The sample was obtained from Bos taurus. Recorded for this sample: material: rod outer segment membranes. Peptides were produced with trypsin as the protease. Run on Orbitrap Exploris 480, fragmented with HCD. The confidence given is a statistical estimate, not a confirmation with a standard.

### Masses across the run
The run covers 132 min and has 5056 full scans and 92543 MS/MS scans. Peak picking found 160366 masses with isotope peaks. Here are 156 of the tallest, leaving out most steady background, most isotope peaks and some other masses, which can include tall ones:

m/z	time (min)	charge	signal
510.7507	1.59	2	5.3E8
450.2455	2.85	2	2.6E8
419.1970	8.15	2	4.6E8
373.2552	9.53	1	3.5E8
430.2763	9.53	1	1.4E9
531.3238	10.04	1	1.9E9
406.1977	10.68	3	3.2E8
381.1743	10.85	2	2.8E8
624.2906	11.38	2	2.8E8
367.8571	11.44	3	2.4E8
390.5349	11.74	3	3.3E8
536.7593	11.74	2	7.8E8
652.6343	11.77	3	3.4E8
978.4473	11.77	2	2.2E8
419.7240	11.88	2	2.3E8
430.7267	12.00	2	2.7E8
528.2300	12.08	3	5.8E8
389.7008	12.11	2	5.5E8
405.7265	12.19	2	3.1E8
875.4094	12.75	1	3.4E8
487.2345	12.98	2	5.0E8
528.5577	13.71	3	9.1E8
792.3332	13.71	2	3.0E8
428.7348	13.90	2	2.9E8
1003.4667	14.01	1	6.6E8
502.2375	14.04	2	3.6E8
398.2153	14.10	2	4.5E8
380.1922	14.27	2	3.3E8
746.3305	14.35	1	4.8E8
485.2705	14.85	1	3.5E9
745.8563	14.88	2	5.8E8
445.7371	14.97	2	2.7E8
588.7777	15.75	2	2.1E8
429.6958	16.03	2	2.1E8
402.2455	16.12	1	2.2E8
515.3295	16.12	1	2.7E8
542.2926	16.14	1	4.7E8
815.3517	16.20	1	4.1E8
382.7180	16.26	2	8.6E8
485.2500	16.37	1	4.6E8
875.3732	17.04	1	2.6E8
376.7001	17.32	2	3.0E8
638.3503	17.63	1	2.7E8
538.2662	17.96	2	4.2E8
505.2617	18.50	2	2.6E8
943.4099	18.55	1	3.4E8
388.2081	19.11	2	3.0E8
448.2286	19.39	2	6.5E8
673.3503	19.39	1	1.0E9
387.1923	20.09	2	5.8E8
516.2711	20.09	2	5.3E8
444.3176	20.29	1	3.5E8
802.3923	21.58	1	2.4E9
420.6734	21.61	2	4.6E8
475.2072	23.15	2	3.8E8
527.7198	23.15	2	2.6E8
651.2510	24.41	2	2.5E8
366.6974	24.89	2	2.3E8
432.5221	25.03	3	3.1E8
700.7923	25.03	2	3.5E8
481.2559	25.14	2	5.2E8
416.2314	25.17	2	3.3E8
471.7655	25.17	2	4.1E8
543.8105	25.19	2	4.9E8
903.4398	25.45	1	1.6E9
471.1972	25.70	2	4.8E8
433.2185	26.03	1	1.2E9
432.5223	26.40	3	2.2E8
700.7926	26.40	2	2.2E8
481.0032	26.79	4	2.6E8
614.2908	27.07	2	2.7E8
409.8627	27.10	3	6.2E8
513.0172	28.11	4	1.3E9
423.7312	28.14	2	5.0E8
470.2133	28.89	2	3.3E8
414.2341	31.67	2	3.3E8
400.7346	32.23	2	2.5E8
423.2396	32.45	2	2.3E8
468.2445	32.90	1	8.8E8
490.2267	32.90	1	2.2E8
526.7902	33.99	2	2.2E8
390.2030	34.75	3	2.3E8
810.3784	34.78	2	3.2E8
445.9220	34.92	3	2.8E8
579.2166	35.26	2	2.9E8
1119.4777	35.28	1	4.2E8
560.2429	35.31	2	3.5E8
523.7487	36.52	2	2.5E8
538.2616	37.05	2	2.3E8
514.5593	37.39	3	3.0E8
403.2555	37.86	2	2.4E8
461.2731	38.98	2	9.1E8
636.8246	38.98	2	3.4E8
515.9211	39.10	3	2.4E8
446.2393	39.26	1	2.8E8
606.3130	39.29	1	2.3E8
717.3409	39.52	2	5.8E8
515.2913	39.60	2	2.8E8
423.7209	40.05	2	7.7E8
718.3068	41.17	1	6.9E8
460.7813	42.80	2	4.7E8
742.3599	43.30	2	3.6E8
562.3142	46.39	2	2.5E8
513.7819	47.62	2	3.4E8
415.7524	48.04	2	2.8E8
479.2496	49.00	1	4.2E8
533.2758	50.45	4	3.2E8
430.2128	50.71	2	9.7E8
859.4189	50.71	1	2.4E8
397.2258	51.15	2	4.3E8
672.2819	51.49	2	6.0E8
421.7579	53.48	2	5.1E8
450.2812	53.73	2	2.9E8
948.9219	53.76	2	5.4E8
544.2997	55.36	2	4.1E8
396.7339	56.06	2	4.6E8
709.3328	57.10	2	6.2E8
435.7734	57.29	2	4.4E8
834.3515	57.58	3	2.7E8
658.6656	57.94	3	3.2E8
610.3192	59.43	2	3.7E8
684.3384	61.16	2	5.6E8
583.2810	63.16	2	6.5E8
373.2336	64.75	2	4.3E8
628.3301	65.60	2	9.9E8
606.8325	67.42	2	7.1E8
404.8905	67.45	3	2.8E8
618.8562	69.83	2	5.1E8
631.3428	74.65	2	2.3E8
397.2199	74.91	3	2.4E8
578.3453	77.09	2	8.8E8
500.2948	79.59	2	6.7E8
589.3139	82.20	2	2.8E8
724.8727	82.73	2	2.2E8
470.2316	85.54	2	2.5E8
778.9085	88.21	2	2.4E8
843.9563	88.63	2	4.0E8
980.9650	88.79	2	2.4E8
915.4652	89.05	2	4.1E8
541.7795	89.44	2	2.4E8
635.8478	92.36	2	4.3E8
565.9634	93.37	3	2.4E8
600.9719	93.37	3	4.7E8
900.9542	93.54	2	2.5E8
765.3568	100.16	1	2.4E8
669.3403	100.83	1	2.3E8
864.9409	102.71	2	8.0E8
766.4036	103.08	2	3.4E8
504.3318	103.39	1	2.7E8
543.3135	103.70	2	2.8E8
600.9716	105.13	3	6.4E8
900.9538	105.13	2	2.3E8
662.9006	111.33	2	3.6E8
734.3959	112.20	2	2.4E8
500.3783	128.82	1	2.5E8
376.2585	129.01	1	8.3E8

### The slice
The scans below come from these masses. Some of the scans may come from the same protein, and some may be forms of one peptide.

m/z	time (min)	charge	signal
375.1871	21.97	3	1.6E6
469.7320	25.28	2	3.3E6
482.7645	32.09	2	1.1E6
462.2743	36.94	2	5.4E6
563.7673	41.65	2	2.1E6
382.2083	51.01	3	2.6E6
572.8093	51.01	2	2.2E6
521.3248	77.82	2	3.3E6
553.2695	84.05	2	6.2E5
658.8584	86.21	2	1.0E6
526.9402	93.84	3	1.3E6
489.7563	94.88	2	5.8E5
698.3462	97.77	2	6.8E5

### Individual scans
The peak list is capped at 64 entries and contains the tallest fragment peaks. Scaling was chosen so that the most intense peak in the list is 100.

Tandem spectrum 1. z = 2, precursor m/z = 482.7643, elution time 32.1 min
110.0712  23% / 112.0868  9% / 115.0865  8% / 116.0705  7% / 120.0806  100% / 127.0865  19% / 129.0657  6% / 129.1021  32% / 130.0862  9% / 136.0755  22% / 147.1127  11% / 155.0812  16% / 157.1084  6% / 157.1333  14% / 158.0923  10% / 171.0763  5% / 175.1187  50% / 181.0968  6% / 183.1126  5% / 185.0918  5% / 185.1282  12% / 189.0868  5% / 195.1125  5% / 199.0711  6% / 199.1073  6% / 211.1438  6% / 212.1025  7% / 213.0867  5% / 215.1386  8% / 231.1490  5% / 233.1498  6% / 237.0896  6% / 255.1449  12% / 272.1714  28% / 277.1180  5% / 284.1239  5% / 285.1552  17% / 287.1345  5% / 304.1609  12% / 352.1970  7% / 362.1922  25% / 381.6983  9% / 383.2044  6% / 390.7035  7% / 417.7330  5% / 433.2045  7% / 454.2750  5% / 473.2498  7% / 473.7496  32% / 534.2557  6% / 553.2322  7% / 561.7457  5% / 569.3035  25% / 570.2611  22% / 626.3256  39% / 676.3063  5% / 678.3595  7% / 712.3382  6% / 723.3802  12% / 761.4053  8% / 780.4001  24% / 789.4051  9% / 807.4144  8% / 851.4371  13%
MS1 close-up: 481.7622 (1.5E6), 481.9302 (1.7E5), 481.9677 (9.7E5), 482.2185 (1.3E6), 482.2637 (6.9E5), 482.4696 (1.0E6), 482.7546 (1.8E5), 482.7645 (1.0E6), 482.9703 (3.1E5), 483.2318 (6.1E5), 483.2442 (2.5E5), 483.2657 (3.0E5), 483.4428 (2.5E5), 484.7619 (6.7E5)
Candidates:
1) LAGPGPAEPR (near certain)
Protein: Lysophosphatidylserine lipase ABHD12 (ABHD12, Q08DW9)
Assigned peaks:
175.1187: y1
626.3256: y6
272.1714: y2
569.3035: y5
362.1922: y7^2+
780.4001: y8
127.0865: GP-CO internal
285.1552: y5^2+
155.0812: GP internal
157.1333: a2
851.4371: y9
723.3802: y7
185.1282: b2
255.1449: y2-NH3
158.0923: y1-NH3
112.0868: imm R-NH3
381.6983: y8-H2O^2+
390.7035: y8^2+
212.1025: GPG internal
157.1084: y1-H2O
383.2044: y3-H2O
129.0657: AG internal

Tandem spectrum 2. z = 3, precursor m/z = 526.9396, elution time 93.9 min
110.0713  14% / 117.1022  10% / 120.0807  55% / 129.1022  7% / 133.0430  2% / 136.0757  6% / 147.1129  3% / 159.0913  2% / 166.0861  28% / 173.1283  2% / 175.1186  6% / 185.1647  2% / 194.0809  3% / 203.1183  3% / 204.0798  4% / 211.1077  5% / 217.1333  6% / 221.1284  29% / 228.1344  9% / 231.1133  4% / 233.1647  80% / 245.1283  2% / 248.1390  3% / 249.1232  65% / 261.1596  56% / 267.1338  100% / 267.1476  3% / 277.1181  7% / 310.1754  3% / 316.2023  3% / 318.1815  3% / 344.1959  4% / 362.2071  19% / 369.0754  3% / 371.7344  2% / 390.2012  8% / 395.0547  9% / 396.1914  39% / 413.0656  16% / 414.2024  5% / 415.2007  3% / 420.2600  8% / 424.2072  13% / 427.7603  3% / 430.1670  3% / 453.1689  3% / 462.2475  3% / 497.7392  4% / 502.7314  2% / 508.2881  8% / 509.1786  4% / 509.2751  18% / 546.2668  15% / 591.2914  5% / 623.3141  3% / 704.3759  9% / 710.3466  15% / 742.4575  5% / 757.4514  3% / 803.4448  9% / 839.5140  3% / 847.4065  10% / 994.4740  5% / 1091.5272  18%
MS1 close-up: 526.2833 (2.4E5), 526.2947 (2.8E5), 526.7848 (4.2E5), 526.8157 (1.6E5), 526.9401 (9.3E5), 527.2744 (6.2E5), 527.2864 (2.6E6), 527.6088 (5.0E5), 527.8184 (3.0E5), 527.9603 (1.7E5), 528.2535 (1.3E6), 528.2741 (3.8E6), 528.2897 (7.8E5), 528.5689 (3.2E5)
Candidates:
1) VQFIPFHSDLGYR (near certain)
Protein: Lysophosphatidylserine lipase ABHD12 (ABHD12, Q08DW9)
Assigned peaks:
120.0807: imm F
1091.5272: y9
546.2668: y9^2+
710.3466: y6
110.0713: imm H
424.2072: y7^2+
847.4065: y7
228.1344: b2
508.2881: y4
136.0757: imm Y
175.1186: y1
994.4740: y8
211.1077: b2-NH3
497.7392: y8^2+
623.3141: y5
415.2007: y7-H2O^2+

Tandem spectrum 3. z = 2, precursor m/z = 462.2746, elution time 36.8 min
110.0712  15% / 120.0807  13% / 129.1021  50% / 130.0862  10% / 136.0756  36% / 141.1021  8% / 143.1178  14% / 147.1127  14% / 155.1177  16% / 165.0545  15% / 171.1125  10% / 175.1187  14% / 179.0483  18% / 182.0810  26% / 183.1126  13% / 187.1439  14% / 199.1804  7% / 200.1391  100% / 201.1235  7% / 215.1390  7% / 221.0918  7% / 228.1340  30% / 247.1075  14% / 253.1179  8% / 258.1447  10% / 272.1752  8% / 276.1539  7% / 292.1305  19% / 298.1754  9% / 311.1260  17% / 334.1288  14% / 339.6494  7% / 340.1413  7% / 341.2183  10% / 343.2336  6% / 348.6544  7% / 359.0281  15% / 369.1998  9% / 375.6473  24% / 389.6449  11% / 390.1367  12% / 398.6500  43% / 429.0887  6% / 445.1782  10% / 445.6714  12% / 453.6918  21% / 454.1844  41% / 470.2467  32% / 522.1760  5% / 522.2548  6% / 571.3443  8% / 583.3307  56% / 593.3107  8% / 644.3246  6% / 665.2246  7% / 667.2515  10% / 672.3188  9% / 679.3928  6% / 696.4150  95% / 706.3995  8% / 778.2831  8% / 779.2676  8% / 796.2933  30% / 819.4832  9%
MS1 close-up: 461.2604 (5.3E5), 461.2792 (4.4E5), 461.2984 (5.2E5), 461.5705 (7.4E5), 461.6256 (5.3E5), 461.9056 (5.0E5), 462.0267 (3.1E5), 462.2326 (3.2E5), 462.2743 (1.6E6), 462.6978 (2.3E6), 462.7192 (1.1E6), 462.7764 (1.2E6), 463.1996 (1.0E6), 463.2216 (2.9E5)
Candidates:
1) NILLTHGR (near certain)
Protein: Mast/stem cell growth factor receptor Kit (KIT, P43481)
Assigned peaks:
200.1391: a2
696.4150: y6
583.3307: y5
470.2467: y4
228.1340: b2
110.0712: imm H
175.1187: y1
341.2183: b3
369.1998: y3
679.3928: y6-NH3

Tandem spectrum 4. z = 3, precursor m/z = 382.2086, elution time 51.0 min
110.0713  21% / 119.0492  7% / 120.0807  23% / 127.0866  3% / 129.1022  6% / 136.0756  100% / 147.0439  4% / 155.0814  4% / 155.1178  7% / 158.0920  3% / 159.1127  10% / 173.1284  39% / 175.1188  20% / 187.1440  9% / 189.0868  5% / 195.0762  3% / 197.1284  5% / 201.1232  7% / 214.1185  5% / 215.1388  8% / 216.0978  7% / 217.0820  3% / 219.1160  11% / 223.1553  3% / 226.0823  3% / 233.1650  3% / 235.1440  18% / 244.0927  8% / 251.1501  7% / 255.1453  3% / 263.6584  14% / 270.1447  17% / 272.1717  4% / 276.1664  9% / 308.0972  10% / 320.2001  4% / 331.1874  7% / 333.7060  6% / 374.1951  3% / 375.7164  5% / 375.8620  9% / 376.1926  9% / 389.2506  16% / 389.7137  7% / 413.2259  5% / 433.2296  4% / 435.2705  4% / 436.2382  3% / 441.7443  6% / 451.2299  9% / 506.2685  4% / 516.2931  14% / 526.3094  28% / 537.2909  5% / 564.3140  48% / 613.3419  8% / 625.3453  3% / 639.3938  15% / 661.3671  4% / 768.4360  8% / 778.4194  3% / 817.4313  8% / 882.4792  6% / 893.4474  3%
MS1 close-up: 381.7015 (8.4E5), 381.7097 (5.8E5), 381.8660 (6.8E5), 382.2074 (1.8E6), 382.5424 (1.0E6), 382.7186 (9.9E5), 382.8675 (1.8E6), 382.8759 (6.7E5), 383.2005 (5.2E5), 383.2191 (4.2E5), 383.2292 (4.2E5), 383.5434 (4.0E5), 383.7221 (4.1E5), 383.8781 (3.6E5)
Candidates:
1) YVNELHLTR (near certain)
Protein: Mast/stem cell growth factor receptor Kit (KIT, P43481)
Assigned peaks:
136.0756: imm Y
526.3094: y4
110.0713: imm H
175.1188: y1
235.1440: a2
389.2506: y3
639.3938: y5
263.6584: y4^2+
187.1440: LT-CO internal
276.1664: y2
244.0927: NE internal
768.4360: y6
215.1388: LT internal
251.1501: LH internal
216.0978: NE-CO internal
441.7443: y7^2+
882.4792: y7
197.1284: LT-H2O internal
214.1185: VN internal
375.7164: y6-H2O^2+
320.2001: y5^2+
433.2296: y7-NH3^2+
226.0823: NE-H2O internal
158.0920: y1-NH3
255.1453: y4-NH3^2+
223.1553: LH-CO internal

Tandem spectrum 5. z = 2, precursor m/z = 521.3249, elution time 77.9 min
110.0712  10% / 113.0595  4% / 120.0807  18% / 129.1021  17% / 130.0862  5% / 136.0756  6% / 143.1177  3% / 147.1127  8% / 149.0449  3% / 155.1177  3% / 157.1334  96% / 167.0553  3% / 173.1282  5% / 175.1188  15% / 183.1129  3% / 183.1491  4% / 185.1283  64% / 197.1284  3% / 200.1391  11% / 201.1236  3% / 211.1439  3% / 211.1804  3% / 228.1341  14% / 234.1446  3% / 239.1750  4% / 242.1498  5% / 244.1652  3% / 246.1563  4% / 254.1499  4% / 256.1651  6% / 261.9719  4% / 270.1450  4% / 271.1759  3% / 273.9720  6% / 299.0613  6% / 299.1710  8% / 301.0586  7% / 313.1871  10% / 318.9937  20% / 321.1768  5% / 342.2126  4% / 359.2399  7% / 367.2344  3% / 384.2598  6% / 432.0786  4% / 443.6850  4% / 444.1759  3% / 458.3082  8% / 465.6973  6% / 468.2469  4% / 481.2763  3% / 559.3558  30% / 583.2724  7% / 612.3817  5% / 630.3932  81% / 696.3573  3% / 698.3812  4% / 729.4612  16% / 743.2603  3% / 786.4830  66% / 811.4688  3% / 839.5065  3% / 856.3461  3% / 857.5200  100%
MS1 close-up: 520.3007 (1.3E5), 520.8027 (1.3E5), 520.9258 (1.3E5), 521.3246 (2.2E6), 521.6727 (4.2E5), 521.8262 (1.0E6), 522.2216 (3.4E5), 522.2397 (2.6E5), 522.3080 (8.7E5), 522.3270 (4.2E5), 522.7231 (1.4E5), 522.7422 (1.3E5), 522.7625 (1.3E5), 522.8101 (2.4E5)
Candidates:
1) ALAGVATVLAR (near certain)
Protein: Nicastrin (NCSTN, F1MT12)
Assigned peaks:
857.5200: y9
157.1334: a2
630.3932: y6
786.4830: y8
185.1283: b2
559.3558: y5
729.4612: y7
175.1188: y1
228.1341: AGV internal
313.1871: b4
458.3082: y4
299.1710: AGVA internal
359.2399: y3
256.1651: b3
242.1498: LAG internal
612.3817: y6-H2O
173.1282: TV-CO internal
342.2126: y3-NH3
246.1563: y2
183.1129: TV-H2O internal
271.1759: y5-H2O^2+
839.5065: y9-H2O
201.1236: TV internal

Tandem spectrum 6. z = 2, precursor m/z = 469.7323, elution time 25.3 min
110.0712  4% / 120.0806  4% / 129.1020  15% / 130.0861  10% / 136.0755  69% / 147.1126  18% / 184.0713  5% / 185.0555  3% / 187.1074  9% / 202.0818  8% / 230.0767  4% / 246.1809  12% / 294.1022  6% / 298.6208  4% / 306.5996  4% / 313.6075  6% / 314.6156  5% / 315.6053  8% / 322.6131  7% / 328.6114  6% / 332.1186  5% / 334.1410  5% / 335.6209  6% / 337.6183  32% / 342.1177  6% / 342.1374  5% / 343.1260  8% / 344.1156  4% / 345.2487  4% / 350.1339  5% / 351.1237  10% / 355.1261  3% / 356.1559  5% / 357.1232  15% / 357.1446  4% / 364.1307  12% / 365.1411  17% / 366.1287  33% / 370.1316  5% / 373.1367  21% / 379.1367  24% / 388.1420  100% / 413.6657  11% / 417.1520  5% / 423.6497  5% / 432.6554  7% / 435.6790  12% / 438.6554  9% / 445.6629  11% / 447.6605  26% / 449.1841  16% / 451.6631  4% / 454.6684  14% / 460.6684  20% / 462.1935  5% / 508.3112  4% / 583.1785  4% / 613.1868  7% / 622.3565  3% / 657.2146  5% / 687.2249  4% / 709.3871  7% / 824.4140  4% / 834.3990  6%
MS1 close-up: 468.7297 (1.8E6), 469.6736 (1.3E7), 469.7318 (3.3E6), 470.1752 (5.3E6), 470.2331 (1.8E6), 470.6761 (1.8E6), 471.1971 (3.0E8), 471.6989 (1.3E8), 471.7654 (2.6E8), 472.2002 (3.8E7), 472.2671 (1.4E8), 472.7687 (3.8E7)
Candidates:
1) NDSNYVVK (near certain)
Protein: Mast/stem cell growth factor receptor Kit (KIT, P43481)
Assigned peaks:
136.0755: imm Y
147.1126: y1
129.1020: y1-H2O
246.1809: y2
130.0861: y1-NH3
202.0818: a2
709.3871: y6
345.2487: y3
824.4140: y7
230.0767: b2
508.3112: y4
622.3565: y5

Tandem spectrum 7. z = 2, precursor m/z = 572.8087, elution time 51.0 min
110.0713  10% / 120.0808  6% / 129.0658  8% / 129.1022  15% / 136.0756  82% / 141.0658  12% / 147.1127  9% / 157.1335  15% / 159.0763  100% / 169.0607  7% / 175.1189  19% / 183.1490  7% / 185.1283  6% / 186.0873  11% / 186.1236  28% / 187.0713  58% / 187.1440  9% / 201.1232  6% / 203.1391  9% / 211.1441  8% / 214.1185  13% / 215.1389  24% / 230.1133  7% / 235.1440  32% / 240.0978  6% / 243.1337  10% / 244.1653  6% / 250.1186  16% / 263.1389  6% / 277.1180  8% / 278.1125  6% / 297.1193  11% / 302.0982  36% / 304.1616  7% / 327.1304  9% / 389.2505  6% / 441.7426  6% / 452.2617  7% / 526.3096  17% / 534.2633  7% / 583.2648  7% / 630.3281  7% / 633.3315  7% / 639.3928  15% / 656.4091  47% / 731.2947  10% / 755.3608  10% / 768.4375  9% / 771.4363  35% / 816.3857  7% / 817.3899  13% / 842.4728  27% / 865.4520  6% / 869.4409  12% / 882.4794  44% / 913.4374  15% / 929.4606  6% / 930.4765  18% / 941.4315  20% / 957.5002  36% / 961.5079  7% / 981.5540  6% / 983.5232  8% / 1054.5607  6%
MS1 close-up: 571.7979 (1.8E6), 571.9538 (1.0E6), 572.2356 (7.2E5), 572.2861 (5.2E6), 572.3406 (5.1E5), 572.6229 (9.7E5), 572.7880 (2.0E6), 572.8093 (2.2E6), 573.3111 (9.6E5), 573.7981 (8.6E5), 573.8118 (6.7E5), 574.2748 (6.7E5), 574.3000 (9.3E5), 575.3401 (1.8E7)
The same neutral mass as scan 4, in a different charge state and at about the same time. Recurring here: that scan's y1, y3, y4, y5, y6, y7 and y7^2+.
Candidates:
1) YVNELHLTR (near certain)
Protein: Mast/stem cell growth factor receptor Kit (KIT, P43481)
Assigned peaks:
136.0756: imm Y
882.4794: y7
235.1440: a2
175.1189: y1
526.3096: y4
639.3928: y5
110.0713: imm H
768.4375: y6
441.7426: y7^2+
865.4520: y7-NH3
981.5540: y8
389.2505: y3
263.1389: b2

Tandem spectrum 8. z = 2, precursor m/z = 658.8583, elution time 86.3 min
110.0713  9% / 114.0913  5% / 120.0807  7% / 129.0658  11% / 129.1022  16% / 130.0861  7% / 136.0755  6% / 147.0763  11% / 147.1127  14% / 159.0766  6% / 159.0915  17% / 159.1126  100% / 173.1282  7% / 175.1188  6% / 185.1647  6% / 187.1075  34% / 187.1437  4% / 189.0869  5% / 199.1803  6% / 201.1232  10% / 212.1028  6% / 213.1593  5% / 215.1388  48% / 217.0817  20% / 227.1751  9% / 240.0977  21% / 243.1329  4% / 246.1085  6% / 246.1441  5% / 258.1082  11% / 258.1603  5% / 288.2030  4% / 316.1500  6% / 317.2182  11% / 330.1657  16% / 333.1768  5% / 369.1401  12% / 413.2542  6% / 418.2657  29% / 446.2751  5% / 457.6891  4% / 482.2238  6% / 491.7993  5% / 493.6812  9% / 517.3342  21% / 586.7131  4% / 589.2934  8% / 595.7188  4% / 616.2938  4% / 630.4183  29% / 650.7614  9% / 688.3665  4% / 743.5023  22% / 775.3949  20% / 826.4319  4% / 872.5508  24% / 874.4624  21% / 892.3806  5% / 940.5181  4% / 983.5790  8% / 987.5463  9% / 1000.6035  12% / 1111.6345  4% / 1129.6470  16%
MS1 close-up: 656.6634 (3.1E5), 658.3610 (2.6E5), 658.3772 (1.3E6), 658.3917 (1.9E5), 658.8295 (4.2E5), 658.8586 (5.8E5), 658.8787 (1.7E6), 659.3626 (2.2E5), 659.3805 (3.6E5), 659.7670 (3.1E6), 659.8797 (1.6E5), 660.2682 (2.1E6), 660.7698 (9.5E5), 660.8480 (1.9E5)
Candidates:
1) SELIVSVGDEIR (very likely)
Protein: Mast/stem cell growth factor receptor Kit (KIT, P43481)
Assigned peaks:
874.4624: y8
775.3949: y7
217.0817: b2
330.1657: b3
987.5463: y9
589.2934: y5
175.1188: y1
189.0869: a2
688.3665: y6
288.2030: y2

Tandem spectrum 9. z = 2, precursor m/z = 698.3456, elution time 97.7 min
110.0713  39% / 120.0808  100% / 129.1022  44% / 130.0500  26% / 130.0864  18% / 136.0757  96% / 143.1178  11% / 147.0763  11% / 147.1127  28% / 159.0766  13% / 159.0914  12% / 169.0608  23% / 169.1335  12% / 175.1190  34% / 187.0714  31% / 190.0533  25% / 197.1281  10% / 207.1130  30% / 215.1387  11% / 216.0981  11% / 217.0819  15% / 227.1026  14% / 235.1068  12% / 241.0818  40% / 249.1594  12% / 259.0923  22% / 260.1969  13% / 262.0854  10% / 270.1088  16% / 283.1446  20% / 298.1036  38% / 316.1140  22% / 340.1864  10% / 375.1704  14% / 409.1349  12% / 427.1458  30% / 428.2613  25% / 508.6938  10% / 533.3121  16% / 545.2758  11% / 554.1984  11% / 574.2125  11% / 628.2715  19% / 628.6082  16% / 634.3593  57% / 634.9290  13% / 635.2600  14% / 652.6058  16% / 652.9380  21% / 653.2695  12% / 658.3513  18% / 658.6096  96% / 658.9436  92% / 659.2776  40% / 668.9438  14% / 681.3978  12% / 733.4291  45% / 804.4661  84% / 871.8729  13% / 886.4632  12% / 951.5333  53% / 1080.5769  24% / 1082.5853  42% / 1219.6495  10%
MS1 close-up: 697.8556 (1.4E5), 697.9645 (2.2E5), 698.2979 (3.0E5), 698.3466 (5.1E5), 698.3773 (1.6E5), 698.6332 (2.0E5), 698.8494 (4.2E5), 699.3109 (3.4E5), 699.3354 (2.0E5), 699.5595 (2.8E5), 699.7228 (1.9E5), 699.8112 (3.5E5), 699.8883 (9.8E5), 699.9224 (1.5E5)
Candidates:
1) EGEEFAVTC[Carbamidomethyl]LIK (near certain)
Protein: Mast/stem cell growth factor receptor Kit (KIT, P43481)
Assigned peaks:
120.0808: imm F
804.4661: y7
634.3593: y5
951.5333: y8
733.4291: y6
129.1022: y1-H2O
298.1036: b3-H2O
187.0714: b2
427.1458: b4-H2O
147.1127: y1
1080.5769: y9
169.0608: b2-H2O
316.1140: b3
130.0864: y1-NH3
533.3121: y4
375.1704: TC[Carbamidomethyl]L internal
260.1969: y2
159.0766: a2
574.2125: b5-H2O

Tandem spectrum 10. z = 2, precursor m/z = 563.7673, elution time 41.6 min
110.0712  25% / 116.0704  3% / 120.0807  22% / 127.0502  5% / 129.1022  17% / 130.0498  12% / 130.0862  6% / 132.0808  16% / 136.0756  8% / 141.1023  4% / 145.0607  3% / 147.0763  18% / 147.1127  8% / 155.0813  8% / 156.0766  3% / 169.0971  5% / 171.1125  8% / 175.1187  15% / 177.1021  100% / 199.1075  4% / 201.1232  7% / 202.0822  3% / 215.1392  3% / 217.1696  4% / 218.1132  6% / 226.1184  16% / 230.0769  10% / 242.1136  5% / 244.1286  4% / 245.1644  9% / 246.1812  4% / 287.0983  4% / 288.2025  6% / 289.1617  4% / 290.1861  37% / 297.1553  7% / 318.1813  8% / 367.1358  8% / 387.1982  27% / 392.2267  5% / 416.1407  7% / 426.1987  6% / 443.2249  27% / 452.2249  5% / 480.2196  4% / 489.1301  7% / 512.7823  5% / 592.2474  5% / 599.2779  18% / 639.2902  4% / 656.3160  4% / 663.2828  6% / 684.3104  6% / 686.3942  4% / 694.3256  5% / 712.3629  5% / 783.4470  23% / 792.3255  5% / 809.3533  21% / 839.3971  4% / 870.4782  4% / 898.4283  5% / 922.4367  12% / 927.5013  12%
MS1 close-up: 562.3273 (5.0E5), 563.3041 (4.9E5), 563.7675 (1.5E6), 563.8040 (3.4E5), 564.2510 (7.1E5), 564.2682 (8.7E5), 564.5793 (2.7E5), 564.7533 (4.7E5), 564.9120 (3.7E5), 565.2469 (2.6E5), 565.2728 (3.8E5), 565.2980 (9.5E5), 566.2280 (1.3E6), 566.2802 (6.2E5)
Candidates: unidentified

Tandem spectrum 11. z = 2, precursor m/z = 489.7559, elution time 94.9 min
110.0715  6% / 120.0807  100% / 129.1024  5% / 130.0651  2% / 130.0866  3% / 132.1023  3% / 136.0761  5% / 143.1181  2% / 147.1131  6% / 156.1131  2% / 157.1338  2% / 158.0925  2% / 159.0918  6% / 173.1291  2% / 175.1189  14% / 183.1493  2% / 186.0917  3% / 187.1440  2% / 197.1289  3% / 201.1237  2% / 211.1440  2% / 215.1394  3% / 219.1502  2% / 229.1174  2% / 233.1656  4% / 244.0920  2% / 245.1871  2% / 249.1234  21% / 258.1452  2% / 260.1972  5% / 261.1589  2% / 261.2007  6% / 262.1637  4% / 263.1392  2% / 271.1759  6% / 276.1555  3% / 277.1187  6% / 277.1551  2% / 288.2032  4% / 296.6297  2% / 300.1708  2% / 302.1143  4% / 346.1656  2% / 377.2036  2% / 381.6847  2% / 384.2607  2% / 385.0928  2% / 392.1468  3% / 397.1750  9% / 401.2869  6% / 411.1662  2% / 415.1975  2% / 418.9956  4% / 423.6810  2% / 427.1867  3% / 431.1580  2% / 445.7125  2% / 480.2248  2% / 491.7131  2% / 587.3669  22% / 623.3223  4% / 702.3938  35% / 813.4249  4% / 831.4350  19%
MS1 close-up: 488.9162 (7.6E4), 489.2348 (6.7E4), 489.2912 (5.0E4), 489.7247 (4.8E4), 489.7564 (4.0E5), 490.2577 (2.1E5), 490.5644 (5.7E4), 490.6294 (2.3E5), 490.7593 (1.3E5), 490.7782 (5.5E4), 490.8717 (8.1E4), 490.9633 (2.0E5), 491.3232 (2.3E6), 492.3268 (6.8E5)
Candidates:
1) FEDWLLR (near certain)
Protein: Small integral membrane protein 40 (SMIM40, A0AAA9TRH0)
Assigned peaks:
120.0807: imm F
702.3938: y5
587.3669: y4
249.1234: a2
831.4350: y6
175.1189: y1
401.2869: y3
271.1759: y2-NH3
159.0918: imm W
277.1187: b2
813.4249: y6-H2O
302.1143: DW internal
288.2032: y2
392.1468: b3
415.1975: DWL internal
158.0925: y1-NH3
384.2607: y3-NH3
300.1708: WL internal
431.1580: EDW internal

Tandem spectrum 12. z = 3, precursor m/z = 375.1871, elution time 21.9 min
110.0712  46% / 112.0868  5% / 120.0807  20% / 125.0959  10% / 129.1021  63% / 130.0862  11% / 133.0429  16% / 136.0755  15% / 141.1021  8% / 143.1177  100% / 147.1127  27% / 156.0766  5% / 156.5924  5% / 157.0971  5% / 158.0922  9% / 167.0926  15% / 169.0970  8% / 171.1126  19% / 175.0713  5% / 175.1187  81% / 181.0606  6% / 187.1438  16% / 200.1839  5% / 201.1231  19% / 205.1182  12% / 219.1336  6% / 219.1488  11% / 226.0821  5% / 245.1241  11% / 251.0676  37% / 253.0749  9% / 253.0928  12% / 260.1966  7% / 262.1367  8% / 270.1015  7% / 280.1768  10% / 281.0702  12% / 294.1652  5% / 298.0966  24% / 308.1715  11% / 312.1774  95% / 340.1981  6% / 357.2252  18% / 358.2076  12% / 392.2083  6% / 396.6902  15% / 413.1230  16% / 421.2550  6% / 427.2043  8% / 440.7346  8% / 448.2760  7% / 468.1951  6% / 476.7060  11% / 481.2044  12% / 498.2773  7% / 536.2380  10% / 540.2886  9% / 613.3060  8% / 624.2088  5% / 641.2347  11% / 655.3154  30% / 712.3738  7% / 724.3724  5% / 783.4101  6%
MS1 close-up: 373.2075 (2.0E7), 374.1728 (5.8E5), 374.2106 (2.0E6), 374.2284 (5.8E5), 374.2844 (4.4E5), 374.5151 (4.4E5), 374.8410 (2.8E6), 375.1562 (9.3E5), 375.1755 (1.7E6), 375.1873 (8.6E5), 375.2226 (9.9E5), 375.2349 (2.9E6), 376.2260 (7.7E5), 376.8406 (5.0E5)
Candidates:
1) ENPAVDHSVR (near certain)
Protein: Mast/stem cell growth factor receptor Kit (KIT, P43481)
Assigned peaks:
175.1187: y1
110.0712: imm H
158.0922: y1-NH3
440.7346: y8^2+
613.3060: y5
498.2773: y4
712.3738: y6
783.4101: y7
392.2083: y7^2+
112.0868: imm R-NH3
226.0821: b2-H2O

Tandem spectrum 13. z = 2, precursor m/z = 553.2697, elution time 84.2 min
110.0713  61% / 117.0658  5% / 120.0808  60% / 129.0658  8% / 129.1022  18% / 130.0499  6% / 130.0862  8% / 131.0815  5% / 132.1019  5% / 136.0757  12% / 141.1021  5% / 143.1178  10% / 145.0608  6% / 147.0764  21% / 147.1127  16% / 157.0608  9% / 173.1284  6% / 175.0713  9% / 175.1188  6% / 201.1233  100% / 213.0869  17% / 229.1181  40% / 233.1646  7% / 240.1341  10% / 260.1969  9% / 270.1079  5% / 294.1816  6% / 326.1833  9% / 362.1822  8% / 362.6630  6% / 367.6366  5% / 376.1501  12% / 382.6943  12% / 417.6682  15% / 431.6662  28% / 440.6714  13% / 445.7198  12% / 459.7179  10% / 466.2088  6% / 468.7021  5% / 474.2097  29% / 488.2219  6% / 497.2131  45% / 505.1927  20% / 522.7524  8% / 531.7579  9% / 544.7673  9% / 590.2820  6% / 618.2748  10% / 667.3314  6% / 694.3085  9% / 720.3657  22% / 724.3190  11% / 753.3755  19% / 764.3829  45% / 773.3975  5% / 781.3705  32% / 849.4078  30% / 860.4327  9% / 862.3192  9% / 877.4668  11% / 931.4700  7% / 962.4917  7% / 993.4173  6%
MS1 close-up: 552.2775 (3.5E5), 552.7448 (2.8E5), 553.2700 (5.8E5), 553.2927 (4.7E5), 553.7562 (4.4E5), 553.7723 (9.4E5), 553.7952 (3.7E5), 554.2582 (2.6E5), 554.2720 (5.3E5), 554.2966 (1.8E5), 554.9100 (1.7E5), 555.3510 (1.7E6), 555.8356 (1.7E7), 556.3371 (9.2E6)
Candidates:
1) SSASFNFAFK (near certain)
Protein: Mast/stem cell growth factor receptor Kit (KIT, P43481)
Assigned peaks:
120.0808: imm F
147.0764: a2
129.1022: y1-H2O
147.1127: y1
157.0608: b2-H2O
860.4327: y7
175.0713: b2
130.0862: y1-NH3
931.4700: y8
294.1816: y2
773.3975: y6

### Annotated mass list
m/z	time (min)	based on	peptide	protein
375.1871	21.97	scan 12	ENPAVDHSVR	KIT
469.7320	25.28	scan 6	NDSNYVVK	KIT
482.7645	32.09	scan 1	LAGPGPAEPR	ABHD12
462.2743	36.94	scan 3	NILLTHGR	KIT
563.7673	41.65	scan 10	unknown	-
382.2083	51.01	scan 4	YVNELHLTR	KIT
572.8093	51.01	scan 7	YVNELHLTR	KIT
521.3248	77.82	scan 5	ALAGVATVLAR	NCSTN
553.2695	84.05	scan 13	SSASFNFAFK	KIT
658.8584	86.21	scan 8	SELIVSVGDEIR	KIT
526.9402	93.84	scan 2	VQFIPFHSDLGYR	ABHD12
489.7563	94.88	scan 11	FEDWLLR	SMIM40
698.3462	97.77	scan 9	EGEEFAVTC[Carbamidomethyl]LIK	KIT

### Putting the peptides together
- Scans 1 and 2: 2 peptides of Lysophosphatidylserine lipase ABHD12 (ABHD12, Q08DW9). These scans cover residues 42-51 and 359-371 of its 398 residues.
- Scans 3, 4, 6, 7, 8, 9, 12 and 13: 7 peptides of Mast/stem cell growth factor receptor Kit (KIT, P43481). These scans cover residues 44-55, 225-236, 374-382, 501-510, 798-805, 820-827 and 948-957 of its 977 residues.